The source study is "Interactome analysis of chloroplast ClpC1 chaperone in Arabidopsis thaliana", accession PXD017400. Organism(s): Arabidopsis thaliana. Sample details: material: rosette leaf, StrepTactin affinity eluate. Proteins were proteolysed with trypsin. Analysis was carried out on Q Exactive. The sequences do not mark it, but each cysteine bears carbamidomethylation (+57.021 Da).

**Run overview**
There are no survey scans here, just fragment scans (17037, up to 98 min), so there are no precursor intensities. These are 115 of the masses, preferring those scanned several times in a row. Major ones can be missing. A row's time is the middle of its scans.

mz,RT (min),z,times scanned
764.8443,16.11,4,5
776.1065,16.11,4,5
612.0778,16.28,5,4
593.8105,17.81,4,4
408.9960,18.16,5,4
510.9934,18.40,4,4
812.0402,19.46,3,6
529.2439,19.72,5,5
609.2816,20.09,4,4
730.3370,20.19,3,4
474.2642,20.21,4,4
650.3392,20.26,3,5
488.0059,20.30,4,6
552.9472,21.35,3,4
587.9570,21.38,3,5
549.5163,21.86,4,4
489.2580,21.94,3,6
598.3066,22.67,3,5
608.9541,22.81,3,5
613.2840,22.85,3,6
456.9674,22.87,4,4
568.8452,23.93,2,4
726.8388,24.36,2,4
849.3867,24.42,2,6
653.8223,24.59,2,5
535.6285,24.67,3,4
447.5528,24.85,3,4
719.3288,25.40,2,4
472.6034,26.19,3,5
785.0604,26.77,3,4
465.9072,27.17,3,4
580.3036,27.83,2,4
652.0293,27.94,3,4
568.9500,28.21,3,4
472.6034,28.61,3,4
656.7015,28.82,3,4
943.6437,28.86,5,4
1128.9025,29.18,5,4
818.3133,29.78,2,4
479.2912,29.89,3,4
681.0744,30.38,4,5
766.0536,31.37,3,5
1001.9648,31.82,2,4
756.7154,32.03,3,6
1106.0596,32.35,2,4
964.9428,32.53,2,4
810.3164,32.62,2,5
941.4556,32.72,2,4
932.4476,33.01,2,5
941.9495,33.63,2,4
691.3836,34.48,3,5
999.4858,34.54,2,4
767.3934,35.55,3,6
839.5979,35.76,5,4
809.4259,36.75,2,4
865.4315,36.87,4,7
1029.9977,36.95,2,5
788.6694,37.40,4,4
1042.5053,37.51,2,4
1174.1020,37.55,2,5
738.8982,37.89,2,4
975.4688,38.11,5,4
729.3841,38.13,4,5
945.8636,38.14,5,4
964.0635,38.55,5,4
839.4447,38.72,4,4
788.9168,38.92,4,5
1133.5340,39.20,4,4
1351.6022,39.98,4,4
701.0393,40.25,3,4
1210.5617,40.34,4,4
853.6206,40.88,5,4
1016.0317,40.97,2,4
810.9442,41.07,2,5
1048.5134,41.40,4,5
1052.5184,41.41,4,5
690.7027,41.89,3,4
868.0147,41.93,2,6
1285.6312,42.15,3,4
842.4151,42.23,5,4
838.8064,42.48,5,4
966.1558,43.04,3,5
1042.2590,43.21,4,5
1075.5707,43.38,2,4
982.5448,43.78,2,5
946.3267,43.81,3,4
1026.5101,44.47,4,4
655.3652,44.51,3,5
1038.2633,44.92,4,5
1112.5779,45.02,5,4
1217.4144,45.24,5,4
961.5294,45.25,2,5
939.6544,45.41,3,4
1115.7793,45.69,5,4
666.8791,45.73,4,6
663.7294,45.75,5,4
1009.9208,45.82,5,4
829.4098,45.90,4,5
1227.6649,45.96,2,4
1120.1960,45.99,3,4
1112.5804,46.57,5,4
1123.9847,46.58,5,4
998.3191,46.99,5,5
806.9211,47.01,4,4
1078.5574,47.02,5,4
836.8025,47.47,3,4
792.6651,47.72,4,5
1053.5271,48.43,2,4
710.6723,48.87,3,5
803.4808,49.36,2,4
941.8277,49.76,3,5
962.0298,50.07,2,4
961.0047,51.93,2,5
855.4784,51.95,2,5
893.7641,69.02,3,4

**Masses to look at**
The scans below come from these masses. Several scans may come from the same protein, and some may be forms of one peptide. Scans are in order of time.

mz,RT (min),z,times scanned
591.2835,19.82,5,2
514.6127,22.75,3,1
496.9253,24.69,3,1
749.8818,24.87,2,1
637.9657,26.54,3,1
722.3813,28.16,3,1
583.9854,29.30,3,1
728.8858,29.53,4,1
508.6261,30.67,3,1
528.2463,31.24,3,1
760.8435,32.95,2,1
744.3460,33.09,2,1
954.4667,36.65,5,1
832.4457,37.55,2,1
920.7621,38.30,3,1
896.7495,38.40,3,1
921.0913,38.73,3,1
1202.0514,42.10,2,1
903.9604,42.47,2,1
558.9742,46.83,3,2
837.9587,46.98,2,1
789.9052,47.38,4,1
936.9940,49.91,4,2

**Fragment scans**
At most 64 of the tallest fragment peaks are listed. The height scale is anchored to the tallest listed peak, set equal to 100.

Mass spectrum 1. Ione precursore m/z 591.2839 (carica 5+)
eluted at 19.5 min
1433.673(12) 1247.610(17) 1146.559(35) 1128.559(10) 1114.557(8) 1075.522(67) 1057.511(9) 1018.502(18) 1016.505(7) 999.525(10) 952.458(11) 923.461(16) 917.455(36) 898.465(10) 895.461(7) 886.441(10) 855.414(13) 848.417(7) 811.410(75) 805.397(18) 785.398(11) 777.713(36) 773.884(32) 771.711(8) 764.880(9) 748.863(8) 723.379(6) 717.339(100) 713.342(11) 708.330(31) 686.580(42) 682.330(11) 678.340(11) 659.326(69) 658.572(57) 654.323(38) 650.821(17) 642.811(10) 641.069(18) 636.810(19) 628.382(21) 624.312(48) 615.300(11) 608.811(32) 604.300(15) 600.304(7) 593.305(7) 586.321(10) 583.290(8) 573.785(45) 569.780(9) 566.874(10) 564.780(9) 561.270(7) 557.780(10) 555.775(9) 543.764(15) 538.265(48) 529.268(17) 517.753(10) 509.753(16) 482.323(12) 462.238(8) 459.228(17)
Ranking: no confident match

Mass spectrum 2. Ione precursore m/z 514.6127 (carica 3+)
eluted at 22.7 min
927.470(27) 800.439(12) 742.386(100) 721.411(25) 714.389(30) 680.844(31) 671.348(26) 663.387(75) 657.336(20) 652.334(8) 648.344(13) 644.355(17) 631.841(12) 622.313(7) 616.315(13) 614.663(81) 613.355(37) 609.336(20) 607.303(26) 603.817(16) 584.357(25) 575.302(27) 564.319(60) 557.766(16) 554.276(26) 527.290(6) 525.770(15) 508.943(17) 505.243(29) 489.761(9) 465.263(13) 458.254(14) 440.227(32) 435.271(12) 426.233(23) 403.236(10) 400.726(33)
Ranking: {"TRQLDGAHVEFLR": 0.90}
Source protein: Phospho-2-dehydro-3-deoxyheptonate aldolase 2, chloroplastic (DHS2, Q00218) (or a close relative)
Peak identities:
* 400.726 = y6^2
* 435.271 = y3
* 440.227 = b8^2
* 489.761 = b9^2
* 508.943 = precursor-NH3^3
* 554.276 = b10^2
* 564.319 = y4
* 663.387 = y5
* 671.348 = b6
* 714.389 = a7
* 742.386 = b7
* 800.439 = y6

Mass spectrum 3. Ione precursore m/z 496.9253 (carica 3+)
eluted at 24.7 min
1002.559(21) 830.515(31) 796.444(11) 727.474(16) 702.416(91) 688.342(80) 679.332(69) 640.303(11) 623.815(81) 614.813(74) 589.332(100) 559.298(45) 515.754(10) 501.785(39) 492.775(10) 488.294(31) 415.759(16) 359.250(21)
Ranking: {"LEEDGDKLTEALR": 0.99}
Source protein: peroxidase (AT9943_LOCUS19928, A0A7G2FAV7)
Peak identities:
* 415.759 = y7^2
* 492.775 = y9-H2O^2
* 501.785 = y9^2
* 559.298 = y10^2
* 589.332 = y5
* 614.813 = y11-H2O^2
* 623.815 = y11^2
* 679.332 = y12-H2O^2
* 688.342 = y12^2
* 702.416 = y6
* 830.515 = y7
* 1002.559 = y9

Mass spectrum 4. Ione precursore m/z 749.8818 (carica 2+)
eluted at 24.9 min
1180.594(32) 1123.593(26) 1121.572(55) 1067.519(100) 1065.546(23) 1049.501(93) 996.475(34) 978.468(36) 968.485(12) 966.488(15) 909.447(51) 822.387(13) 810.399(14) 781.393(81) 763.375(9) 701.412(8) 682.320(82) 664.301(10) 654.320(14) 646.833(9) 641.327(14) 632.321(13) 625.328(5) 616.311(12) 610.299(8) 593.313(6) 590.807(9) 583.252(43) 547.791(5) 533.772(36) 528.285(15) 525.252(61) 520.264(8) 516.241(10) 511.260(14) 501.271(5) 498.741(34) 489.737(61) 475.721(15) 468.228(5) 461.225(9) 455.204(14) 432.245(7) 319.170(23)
Ranking: {"TSHEQVVQSALTGAA": 0.99}
Source protein: Outer envelope pore protein 16-2, chloroplastic (OEP162, Q0WMZ5)
Peak identities:
* 432.245 = y5
* 489.737 = b9-H2O^2
* 498.741 = b9^2
* 525.252 = b10-H2O^2
* 583.252 = b5
* 590.807 = b11^2
* 632.321 = b12-H2O^2
* 641.327 = b12^2
* 646.833 = y13-H2O^2
* 654.320 = a6
* 664.301 = b6-H2O
* 682.320 = b6
* 763.375 = b7-H2O
* 781.393 = b7
* 909.447 = b8
* 968.485 = a9
* 978.468 = b9-H2O
* 996.475 = b9
* 1049.501 = b10-H2O
* 1067.519 = b10
* 1180.594 = b11

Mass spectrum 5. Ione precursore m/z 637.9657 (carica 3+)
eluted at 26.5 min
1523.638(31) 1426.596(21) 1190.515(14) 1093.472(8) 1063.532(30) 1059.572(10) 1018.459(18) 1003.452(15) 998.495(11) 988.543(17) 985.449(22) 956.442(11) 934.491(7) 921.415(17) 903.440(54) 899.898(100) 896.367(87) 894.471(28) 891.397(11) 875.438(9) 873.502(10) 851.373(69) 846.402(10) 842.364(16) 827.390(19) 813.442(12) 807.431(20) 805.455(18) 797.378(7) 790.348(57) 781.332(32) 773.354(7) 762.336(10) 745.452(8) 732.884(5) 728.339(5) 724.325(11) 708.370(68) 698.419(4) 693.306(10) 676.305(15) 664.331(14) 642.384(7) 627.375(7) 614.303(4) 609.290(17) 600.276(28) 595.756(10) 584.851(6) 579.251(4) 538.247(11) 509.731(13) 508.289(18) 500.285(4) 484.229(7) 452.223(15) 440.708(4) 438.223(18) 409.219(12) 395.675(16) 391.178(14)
Ranking: {"LPSYRGDNIN(deam)GDAFDEK": 0.99}
Source protein: Phospho-2-dehydro-3-deoxyheptonate aldolase 2, chloroplastic (DHS2, Q00218)
Peak identities:
* 391.178 = y3
* 452.223 = b8^2
* 538.247 = y4
* 609.290 = y5
* 676.305 = internal-PSYRGD
* 724.325 = y6
* 781.332 = y7
* 842.364 = y15-H2O^2
* 851.373 = y15^2
* 875.438 = a8
* 891.397 = y16-NH3^2
* 896.367 = y8
* 899.898 = y16^2
* 903.440 = b8
* 956.442 = precursor^2
* 998.495 = b9-H2O

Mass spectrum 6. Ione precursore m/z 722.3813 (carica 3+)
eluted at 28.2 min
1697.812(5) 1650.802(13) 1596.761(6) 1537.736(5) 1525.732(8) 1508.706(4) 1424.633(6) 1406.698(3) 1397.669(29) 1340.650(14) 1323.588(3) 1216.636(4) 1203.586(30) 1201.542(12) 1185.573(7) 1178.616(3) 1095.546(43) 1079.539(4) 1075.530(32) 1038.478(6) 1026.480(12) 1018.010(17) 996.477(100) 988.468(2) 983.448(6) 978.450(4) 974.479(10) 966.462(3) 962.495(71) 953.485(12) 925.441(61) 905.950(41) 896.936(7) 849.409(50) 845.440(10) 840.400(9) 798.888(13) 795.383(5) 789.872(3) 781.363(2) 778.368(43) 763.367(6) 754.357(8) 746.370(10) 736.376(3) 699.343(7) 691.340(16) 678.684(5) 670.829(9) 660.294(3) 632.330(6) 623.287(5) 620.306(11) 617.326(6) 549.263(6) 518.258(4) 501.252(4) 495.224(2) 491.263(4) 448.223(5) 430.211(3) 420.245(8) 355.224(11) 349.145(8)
Ranking: {"IQLITAQGHQTEVEVEDVR": 0.99}
Source protein: peroxidase (AT9943_LOCUS19928, A0A7G2FAV7)
Peak identities:
* 518.258 = y4
* 617.326 = y5
* 670.829 = y11^2
* 699.343 = y12^2
* 746.370 = y6
* 754.357 = y13-H2O^2
* 763.367 = y13^2
* 789.872 = y14-H2O^2
* 798.888 = y14^2
* 840.400 = y15-H2O^2
* 845.440 = y7
* 849.409 = y15^2
* 896.936 = y16-H2O^2
* 905.950 = y16^2
* 953.485 = y17-H2O^2
* 962.495 = y17^2
* 974.479 = y8
* 1018.010 = y18-NH3^2
* 1075.530 = y9
* 1185.573 = y10-H2O
* 1203.586 = y10
* 1340.650 = y11
* 1397.669 = y12
* 1508.706 = y13-NH3
* 1525.732 = y13
* 1596.761 = y14
* 1697.812 = y15
Likely co-fragmented peptide: GSGFVAFSAASEASR (2+, m/z 722.35): b5 448.223, y5 549.263, y6 620.306, y7 691.340, y8 778.368, y9 925.441, y10 996.477, y11 1095.546

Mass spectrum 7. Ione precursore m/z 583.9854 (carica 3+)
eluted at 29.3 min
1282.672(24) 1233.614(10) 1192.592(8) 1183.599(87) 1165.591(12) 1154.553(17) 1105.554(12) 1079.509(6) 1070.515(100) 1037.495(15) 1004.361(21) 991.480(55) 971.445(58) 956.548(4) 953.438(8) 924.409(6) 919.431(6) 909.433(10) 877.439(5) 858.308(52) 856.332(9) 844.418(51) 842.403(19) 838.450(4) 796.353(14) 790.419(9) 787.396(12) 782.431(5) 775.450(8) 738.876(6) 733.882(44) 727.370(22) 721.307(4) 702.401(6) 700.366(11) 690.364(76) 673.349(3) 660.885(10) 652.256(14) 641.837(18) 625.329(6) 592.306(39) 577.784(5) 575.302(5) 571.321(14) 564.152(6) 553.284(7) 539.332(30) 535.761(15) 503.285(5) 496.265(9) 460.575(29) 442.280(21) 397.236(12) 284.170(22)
Ranking: {"GLLSPVIVEDHSDIQK": 0.99}
Source protein: peroxidase (AT9943_LOCUS19928, A0A7G2FAV7)
Peak identities:
* 503.285 = y4
* 535.761 = y9^2
* 592.306 = y10^2
* 641.837 = y11^2
* 690.364 = y12^2
* 727.370 = y6
* 733.882 = y13^2
* 790.419 = y14^2
* 838.450 = y15-NH3^2
* 842.403 = y7
* 953.438 = y8-H2O
* 971.445 = y8
* 1070.515 = y9
* 1165.591 = y10-H2O
* 1183.599 = y10
* 1282.672 = y11

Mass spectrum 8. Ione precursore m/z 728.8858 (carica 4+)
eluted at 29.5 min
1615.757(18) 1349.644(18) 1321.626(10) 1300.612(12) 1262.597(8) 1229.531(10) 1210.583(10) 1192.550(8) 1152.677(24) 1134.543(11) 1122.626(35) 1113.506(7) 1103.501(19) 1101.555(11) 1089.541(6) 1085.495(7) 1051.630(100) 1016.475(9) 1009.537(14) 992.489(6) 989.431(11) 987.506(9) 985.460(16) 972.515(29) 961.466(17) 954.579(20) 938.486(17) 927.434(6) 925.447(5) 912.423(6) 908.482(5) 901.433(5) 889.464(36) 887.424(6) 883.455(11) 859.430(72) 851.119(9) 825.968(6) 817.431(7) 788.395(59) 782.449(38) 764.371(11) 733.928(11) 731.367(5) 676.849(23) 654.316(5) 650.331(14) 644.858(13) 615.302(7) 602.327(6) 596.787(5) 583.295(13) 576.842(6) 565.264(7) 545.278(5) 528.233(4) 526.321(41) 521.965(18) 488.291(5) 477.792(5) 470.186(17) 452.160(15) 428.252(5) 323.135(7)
Ranking: {"VFDTTLRDGEQSPGGSLTPPQKLEIAR": 0.90}
Source protein: Methylthioalkylmalate synthase 1, chloroplastic (MAM1, Q9FG67)
Peak identities:
* 477.792 = y8^2
* 488.291 = y4
* 521.965 = y15^3
* 526.321 = y9^2
* 576.842 = y10^2
* 733.928 = y14^2
* 782.449 = y15^2
* 817.431 = y23^3
* 825.968 = y16^2
* 851.119 = y24^3
* 889.464 = y25^3
* 938.486 = y26^3
* 954.579 = y8
* 987.506 = b9-H2O
* 1051.630 = y9
* 1134.543 = b10
* 1152.677 = y10
* 1262.597 = b11
* 1349.644 = b12

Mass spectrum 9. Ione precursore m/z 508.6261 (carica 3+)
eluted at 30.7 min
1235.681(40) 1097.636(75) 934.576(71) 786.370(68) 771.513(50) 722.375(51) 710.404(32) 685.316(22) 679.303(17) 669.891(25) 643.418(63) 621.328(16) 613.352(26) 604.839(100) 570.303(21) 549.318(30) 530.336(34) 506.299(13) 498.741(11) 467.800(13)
Ranking: {"NAIQYYKLEIIR": 0.99}
Source protein: peroxidase (AT9943_LOCUS19928, A0A7G2FAV7)
Peak identities:
* 530.336 = y4
* 549.318 = y8^2
* 604.839 = y9-NH3^2
* 613.352 = y9^2
* 643.418 = y5
* 669.891 = y10^2
* 771.513 = y6
* 934.576 = y7
* 1097.636 = y8

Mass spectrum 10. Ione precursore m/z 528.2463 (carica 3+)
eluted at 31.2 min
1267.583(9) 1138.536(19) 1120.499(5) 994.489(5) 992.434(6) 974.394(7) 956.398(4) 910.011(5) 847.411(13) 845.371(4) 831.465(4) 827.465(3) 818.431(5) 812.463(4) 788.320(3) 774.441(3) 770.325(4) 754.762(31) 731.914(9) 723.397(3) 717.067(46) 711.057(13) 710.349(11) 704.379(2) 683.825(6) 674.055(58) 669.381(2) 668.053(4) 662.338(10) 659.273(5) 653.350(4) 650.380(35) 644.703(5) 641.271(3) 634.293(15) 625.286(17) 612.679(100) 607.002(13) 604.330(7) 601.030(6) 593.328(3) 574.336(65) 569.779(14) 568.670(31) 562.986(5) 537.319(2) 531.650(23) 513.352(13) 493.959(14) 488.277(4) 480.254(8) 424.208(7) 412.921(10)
Ranking: {"TDVEGSFHTEWFK": 0.99}
Source protein: 6-phosphogluconate dehydrogenase, decarboxylating 2 (PGD2, Q9FWA3)
Peak identities:
* 424.208 = y6^2
* 480.254 = y3
* 569.779 = y9^2
* 625.286 = y10-H2O^2
* 634.293 = y10^2
* 683.825 = y11^2
* 710.349 = y5
* 847.411 = y6
* 956.398 = b9-H2O
* 994.489 = y7
* 1120.499 = y9-H2O
* 1138.536 = y9
* 1267.583 = y10

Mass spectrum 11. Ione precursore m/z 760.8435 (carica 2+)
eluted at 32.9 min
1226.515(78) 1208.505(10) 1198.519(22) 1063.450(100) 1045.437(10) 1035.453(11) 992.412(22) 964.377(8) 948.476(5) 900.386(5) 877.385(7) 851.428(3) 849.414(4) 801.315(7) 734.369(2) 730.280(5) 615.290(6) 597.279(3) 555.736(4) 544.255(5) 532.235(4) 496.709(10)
Ranking: {"YVGHSAFDDAYIY": 0.99}
Source protein: HVA22-like protein b (HVA22B, Q9SYX7)
Peak identities:
* 496.709 = b9^2
* 544.255 = b5
* 597.279 = b6-H2O
* 615.290 = b6
* 877.385 = b8
* 992.412 = b9
* 1035.453 = a10
* 1045.437 = b10-H2O
* 1063.450 = b10
* 1198.519 = a11
* 1208.505 = b11-H2O
* 1226.515 = b11

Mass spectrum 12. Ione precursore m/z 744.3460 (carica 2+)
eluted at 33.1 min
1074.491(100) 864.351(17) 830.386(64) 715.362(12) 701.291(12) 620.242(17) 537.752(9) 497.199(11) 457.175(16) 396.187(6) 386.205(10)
Ranking: {"EGNLPLYGFHDPE": 0.90}
Source protein: 6-phosphogluconate dehydrogenase, decarboxylating 2 (PGD2, Q9FWA3)
Peak identities:
* 396.187 = b4-H2O
* 497.199 = y4
* 537.752 = y9^2
* 701.291 = y6
* 715.362 = internal-PLYGFH
* 864.351 = y7
* 1074.491 = y9

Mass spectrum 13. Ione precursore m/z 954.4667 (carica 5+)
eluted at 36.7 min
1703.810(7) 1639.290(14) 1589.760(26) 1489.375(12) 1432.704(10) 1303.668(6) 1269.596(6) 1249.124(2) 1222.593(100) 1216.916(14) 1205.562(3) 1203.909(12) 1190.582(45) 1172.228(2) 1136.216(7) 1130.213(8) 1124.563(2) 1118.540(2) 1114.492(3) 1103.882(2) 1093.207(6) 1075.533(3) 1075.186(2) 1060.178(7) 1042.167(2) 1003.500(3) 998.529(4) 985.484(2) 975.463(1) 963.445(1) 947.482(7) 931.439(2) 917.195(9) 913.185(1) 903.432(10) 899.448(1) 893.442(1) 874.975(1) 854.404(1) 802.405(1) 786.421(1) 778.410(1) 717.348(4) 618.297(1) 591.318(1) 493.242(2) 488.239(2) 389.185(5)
Ranking: none found

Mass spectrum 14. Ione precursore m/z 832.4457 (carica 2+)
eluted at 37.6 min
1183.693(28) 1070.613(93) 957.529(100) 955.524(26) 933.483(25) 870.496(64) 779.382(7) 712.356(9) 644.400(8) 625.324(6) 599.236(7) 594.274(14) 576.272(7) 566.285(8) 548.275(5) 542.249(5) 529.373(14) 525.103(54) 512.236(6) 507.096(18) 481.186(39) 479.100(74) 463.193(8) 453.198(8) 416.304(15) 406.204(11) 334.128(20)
Ranking: {"STYEILSPEDIGIVK": 0.90}
Source protein: Methylthioalkylmalate synthase 1, chloroplastic (MAM1, Q9FG67) (or a close relative)
Peak identities:
* 512.236 = internal-PEDIG
* 529.373 = y5
* 566.285 = a5
* 576.272 = b5-H2O
* 594.274 = b5
* 625.324 = internal-PEDIGI
* 644.400 = y6
* 870.496 = y8
* 957.529 = y9
* 1070.613 = y10
* 1183.693 = y11

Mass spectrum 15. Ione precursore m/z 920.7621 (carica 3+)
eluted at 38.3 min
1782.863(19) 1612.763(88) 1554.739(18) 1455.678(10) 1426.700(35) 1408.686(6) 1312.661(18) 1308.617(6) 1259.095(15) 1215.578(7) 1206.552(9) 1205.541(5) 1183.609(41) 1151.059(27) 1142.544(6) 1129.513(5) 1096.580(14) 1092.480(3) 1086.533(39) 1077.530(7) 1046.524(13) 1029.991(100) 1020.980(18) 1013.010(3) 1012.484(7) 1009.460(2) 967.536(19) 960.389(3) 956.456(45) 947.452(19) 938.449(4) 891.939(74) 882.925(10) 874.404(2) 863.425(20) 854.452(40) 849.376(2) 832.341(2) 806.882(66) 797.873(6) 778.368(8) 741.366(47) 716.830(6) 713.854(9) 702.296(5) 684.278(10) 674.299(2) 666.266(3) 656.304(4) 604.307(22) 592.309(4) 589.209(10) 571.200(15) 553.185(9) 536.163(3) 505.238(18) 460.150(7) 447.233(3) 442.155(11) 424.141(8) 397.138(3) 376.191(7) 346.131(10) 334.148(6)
Ranking: {"ENSEEIFEGIGENESEILHVENSR": 0.99}
Source protein: peroxidase (AT9943_LOCUS19928, A0A7G2FAV7)
Peak identities:
* 376.191 = y3
* 442.155 = b4-H2O
* 505.238 = y4
* 571.200 = b5-H2O
* 589.209 = b5
* 592.309 = y10^2
* 604.307 = y5
* 674.299 = a6
* 684.278 = b6-H2O
* 702.296 = b6
* 713.854 = y12^2
* 741.366 = y6
* 778.368 = y13^2
* 797.873 = y14-H2O^2
* 806.882 = y14^2
* 832.341 = b7-NH3
* 849.376 = b7
* 854.452 = y7
* 863.425 = y15^2
* 882.925 = y16-H2O^2
* 891.939 = y16^2
* 947.452 = y17-H2O^2
* 956.456 = y17^2
* 960.389 = b8-H2O
* 967.536 = y8
* 1020.980 = y18-H2O^2
* 1029.991 = y18^2
* 1077.530 = y19-H2O^2
* 1086.533 = y19^2
* 1096.580 = y9
* 1142.544 = y20-NH3^2
* 1151.059 = y20^2
* 1183.609 = y10
* 1205.541 = b11
* 1215.578 = y21^2
* 1259.095 = y22^2
* 1312.661 = y11
* 1408.686 = y12-H2O
* 1426.700 = y12
* 1612.763 = y14
* 1782.863 = y16

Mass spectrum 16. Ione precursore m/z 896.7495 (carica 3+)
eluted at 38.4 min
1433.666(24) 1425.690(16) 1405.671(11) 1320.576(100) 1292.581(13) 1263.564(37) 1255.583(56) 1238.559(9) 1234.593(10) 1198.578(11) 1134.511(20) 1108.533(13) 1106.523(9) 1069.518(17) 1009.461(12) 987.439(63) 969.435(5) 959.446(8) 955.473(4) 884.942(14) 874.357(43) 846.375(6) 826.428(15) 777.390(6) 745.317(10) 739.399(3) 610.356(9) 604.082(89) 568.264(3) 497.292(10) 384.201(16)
Ranking: {"ERENSEEIFEGIGENESEILHVE": 0.99}
Source protein: peroxidase (AT9943_LOCUS19928, A0A7G2FAV7)
Peak identities:
* 610.356 = y5
* 739.399 = y6
* 745.317 = b6
* 826.428 = y7
* 874.357 = b7
* 955.473 = y8
* 959.446 = a8
* 969.435 = b8-H2O
* 987.439 = b8
* 1069.518 = y9
* 1134.511 = b9
* 1238.559 = y11-NH3
* 1255.583 = y11
* 1263.564 = b10
* 1292.581 = a11
* 1320.576 = b11
* 1405.671 = a12
* 1425.690 = y13
* 1433.666 = b12

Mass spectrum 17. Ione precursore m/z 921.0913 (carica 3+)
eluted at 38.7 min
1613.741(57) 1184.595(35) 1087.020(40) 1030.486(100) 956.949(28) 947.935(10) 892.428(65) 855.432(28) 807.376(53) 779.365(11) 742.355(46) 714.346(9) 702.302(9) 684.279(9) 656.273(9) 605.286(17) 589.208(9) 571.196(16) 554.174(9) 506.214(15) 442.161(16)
Compared with scan 15, this peptide measures about 0.99 Da heavier. Shared peaks include scan 15's b5 and b6. Moved by the same mass: scan 15's y4 to 506.214, y5 to 605.286, y6 to 742.355, y7 to 855.432, y10 to 1184.595.
Ranking: {"ENSEEIFEGIGENESEILHVEN(deam)SR": 0.85, "none of these": 0.15}
Source protein: peroxidase (AT9943_LOCUS19928, A0A7G2FAV7)
Peak identities:
* 442.161 = b4-H2O
* 506.214 = y4
* 571.196 = b5-H2O
* 589.208 = b5
* 605.286 = y5
* 684.279 = b6-H2O
* 702.302 = b6
* 714.346 = y12^2
* 742.355 = y6
* 807.376 = y14^2
* 855.432 = y7
* 892.428 = y16^2
* 947.935 = y17-H2O^2
* 956.949 = y17^2
* 1030.486 = y18^2
* 1087.020 = y19^2
* 1184.595 = y10
* 1613.741 = y14

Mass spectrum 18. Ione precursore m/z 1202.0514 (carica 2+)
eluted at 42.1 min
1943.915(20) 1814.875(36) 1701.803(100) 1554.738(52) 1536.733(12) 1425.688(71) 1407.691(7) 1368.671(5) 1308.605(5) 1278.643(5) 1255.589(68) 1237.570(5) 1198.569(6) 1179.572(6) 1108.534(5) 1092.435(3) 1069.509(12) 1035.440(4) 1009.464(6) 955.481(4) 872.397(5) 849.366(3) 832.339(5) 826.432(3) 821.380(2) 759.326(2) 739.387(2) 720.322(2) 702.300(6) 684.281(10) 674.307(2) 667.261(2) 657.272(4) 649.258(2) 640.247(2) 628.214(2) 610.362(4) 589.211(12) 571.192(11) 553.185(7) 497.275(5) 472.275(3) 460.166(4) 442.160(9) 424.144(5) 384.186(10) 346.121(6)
Relative to scan 16, the neutral mass is about 285.14 Da lighter. Recurring here: that scan's y5, y6, y7, y8, y9, y11 and y13. Shifted by that mass: scan 16's b7 to 589.211 (b5 here), b8 to 702.300 (b6 here), b9 to 849.366 (b7 here), b11 to 1035.440 (b9 here).
Ranking: {"ENSEEIFEGIGENESEILHVE": 0.99}
Source protein: peroxidase (AT9943_LOCUS19928, A0A7G2FAV7)
Peak identities:
* 384.186 = y3
* 442.160 = b4-H2O
* 460.166 = b4
* 497.275 = y4
* 571.192 = b5-H2O
* 589.211 = b5
* 610.362 = y5
* 684.281 = b6-H2O
* 702.300 = b6
* 739.387 = y6
* 826.432 = y7
* 832.339 = b7-NH3
* 849.366 = b7
* 955.481 = y8
* 1035.440 = b9
* 1069.509 = y9
* 1198.569 = y10
* 1237.570 = y11-H2O
* 1255.589 = y11
* 1368.671 = y12
* 1407.691 = y13-H2O
* 1425.688 = y13
* 1536.733 = y14-H2O
* 1554.738 = y14
* 1701.803 = y15
* 1814.875 = y16
* 1943.915 = y17

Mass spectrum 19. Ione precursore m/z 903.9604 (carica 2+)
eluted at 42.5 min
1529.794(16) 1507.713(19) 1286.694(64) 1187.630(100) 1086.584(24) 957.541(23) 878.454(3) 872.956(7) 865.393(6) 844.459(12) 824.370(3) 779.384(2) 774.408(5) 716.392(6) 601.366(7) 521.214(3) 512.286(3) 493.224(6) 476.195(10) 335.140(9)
Ranking: {"YNGWVTELQDIELAR": 0.99}
Source protein: Zeta-carotene desaturase, chloroplastic/chromoplastic (ZDS1, Q38893)
Peak identities:
* 335.140 = b3
* 493.224 = a4
* 521.214 = b4
* 601.366 = y5
* 716.392 = y6
* 844.459 = y7
* 957.541 = y8
* 1086.584 = y9
* 1187.630 = y10
* 1286.694 = y11
* 1529.794 = y13

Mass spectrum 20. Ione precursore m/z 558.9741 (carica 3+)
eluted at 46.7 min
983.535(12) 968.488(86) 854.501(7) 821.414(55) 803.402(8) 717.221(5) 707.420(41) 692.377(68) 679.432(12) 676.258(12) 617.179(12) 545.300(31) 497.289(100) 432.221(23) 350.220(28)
Ranking: {"HLVFPIFEFLQER": 0.99}
Source protein: Eukaryotic translation initiation factor 3 subunit E (TIF3E1, Q9C5Z3)
Peak identities:
* 350.220 = b3
* 432.221 = y3
* 497.289 = b4
* 545.300 = y4
* 679.432 = a6
* 692.377 = y5
* 707.420 = b6
* 803.402 = y6-H2O
* 821.414 = y6
* 854.501 = b7
* 968.488 = y7
* 983.535 = b8

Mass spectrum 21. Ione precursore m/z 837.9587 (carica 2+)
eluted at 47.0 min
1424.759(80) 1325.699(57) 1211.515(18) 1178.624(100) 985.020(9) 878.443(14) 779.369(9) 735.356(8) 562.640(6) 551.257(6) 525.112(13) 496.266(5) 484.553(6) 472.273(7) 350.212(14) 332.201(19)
Ranking: {"HLVFPIFEFLQER": 0.90}
Source protein: Eukaryotic translation initiation factor 3 subunit E (TIF3E1, Q9C5Z3)
Peak identities:
* 350.212 = b3
* 1178.624 = y9
* 1325.699 = y10
* 1424.759 = y11

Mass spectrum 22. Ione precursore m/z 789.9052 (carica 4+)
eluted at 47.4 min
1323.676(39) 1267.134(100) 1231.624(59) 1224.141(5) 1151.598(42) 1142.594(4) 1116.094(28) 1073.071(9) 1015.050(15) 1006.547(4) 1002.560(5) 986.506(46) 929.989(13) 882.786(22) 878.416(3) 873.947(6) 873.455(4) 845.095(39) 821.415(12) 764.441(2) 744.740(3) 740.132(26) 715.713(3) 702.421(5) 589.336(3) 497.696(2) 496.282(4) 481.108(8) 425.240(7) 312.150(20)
Compared with scan 3, this peptide measures about 1667.84 Da heavier. Shared peaks include that scan's y5, y6 and y9.
Ranking: {"AQPDVIACASDGILTRLEEDGDKLTEALR": 0.90}
Source protein: peroxidase (AT9943_LOCUS19928, A0A7G2FAV7)
Peak identities:
* 425.240 = internal-PDVI
* 589.336 = y5
* 702.421 = y6
* 740.132 = y27^4
* 821.415 = y22^3
* 845.095 = y23^3
* 873.455 = y15^2
* 882.786 = y24^3
* 929.989 = y16^2
* 986.506 = y27^3
* 1002.560 = y9
* 1006.547 = y18-NH3^2
* 1015.050 = y18^2
* 1116.094 = y20^2
* 1142.594 = y21-H2O^2
* 1151.598 = y21^2
* 1231.624 = y22^2
* 1267.134 = y23^2
* 1323.676 = y24^2

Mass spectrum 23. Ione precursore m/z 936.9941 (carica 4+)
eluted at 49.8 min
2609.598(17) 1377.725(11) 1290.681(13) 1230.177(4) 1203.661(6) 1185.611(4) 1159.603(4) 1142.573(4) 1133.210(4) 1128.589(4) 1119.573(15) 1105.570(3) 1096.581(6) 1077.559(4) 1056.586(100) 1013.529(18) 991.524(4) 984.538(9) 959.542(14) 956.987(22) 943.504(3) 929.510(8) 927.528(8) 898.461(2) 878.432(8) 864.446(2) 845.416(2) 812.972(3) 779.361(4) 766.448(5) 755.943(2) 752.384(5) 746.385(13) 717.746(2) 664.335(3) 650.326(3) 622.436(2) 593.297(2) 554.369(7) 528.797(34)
Ranking: {"KALQLPDYPDQKDVDSVLQTLSSFPPIVFAGEAR": 0.90}
Source protein: Phospho-2-dehydro-3-deoxyheptonate aldolase 2, chloroplastic (DHS2, Q00218)
Peak identities:
* 528.797 = y10^2
* 554.369 = b5
* 650.326 = y6
* 766.448 = b7
* 929.510 = b8
* 956.987 = b17^2
* 1013.529 = b18^2
* 1056.586 = y10
* 1077.559 = b19^2
* 1119.573 = b20-NH3^2
* 1203.661 = y11
* 1290.681 = y12
* 1377.725 = y13

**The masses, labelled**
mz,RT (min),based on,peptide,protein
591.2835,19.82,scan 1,no label,-
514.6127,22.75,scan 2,TRQLDGAHVEFLR,DHS2 (or a close relative)
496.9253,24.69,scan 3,LEEDGDKLTEALR,peroxidase (A0A7G2FAV7)
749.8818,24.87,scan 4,TSHEQVVQSALTGAA,OEP162
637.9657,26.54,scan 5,LPSYRGDNIN(deam)GDAFDEK,DHS2
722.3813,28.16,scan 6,IQLITAQGHQTEVEVEDVR,peroxidase (A0A7G2FAV7)
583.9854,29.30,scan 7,GLLSPVIVEDHSDIQK,peroxidase (A0A7G2FAV7)
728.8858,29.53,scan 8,VFDTTLRDGEQSPGGSLTPPQKLEIAR,MAM1
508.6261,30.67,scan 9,NAIQYYKLEIIR,peroxidase (A0A7G2FAV7)
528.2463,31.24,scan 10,TDVEGSFHTEWFK,PGD2
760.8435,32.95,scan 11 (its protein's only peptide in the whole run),YVGHSAFDDAYIY,HVA22B (rests on one peptide)
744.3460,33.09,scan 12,EGNLPLYGFHDPE,PGD2
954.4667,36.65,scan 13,no label,-
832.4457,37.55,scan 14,STYEILSPEDIGIVK,MAM1 (or a close relative)
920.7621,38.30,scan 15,ENSEEIFEGIGENESEILHVENSR,peroxidase (A0A7G2FAV7)
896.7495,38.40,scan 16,ERENSEEIFEGIGENESEILHVE,peroxidase (A0A7G2FAV7)
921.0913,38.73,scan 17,ENSEEIFEGIGENESEILHVEN(deam)SR,peroxidase (A0A7G2FAV7)
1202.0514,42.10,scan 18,ENSEEIFEGIGENESEILHVE,peroxidase (A0A7G2FAV7)
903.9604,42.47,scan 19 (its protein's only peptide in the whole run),YNGWVTELQDIELAR,ZDS1 (rests on one peptide)
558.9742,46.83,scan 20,HLVFPIFEFLQER,TIF3E1
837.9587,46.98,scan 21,HLVFPIFEFLQER,TIF3E1
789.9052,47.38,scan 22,AQPDVIACASDGILTRLEEDGDKLTEALR,peroxidase (A0A7G2FAV7)
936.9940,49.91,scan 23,KALQLPDYPDQKDVDSVLQTLSSFPPIVFAGEAR,DHS2

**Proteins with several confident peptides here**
- Scans 2, 5 and 23: 3 peptides of Phospho-2-dehydro-3-deoxyheptonate aldolase 2, chloroplastic (DHS2, Q00218). These scans cover residues 61-94, 176-192 and 316-328 of its 507 residues. 1 of the peptides could also come from a close relative.
- Scans 3, 6, 7, 9, 15, 16, 17, 18 and 22: 8 peptides of peroxidase (AT9943_LOCUS19928, A0A7G2FAV7). These scans cover residues 616-631, 646-702 and 704-732 of its 810 residues.
- Scans 8 and 14: 2 peptides of Methylthioalkylmalate synthase 1, chloroplastic (MAM1, Q9FG67). These scans cover residues 87-113 and 401-415 of its 506 residues. 1 of the peptides could also come from a close relative.
- Scans 10 and 12: 2 peptides of 6-phosphogluconate dehydrogenase, decarboxylating 2 (PGD2, Q9FWA3). These scans cover residues 51-63 and 467-479 of its 486 residues.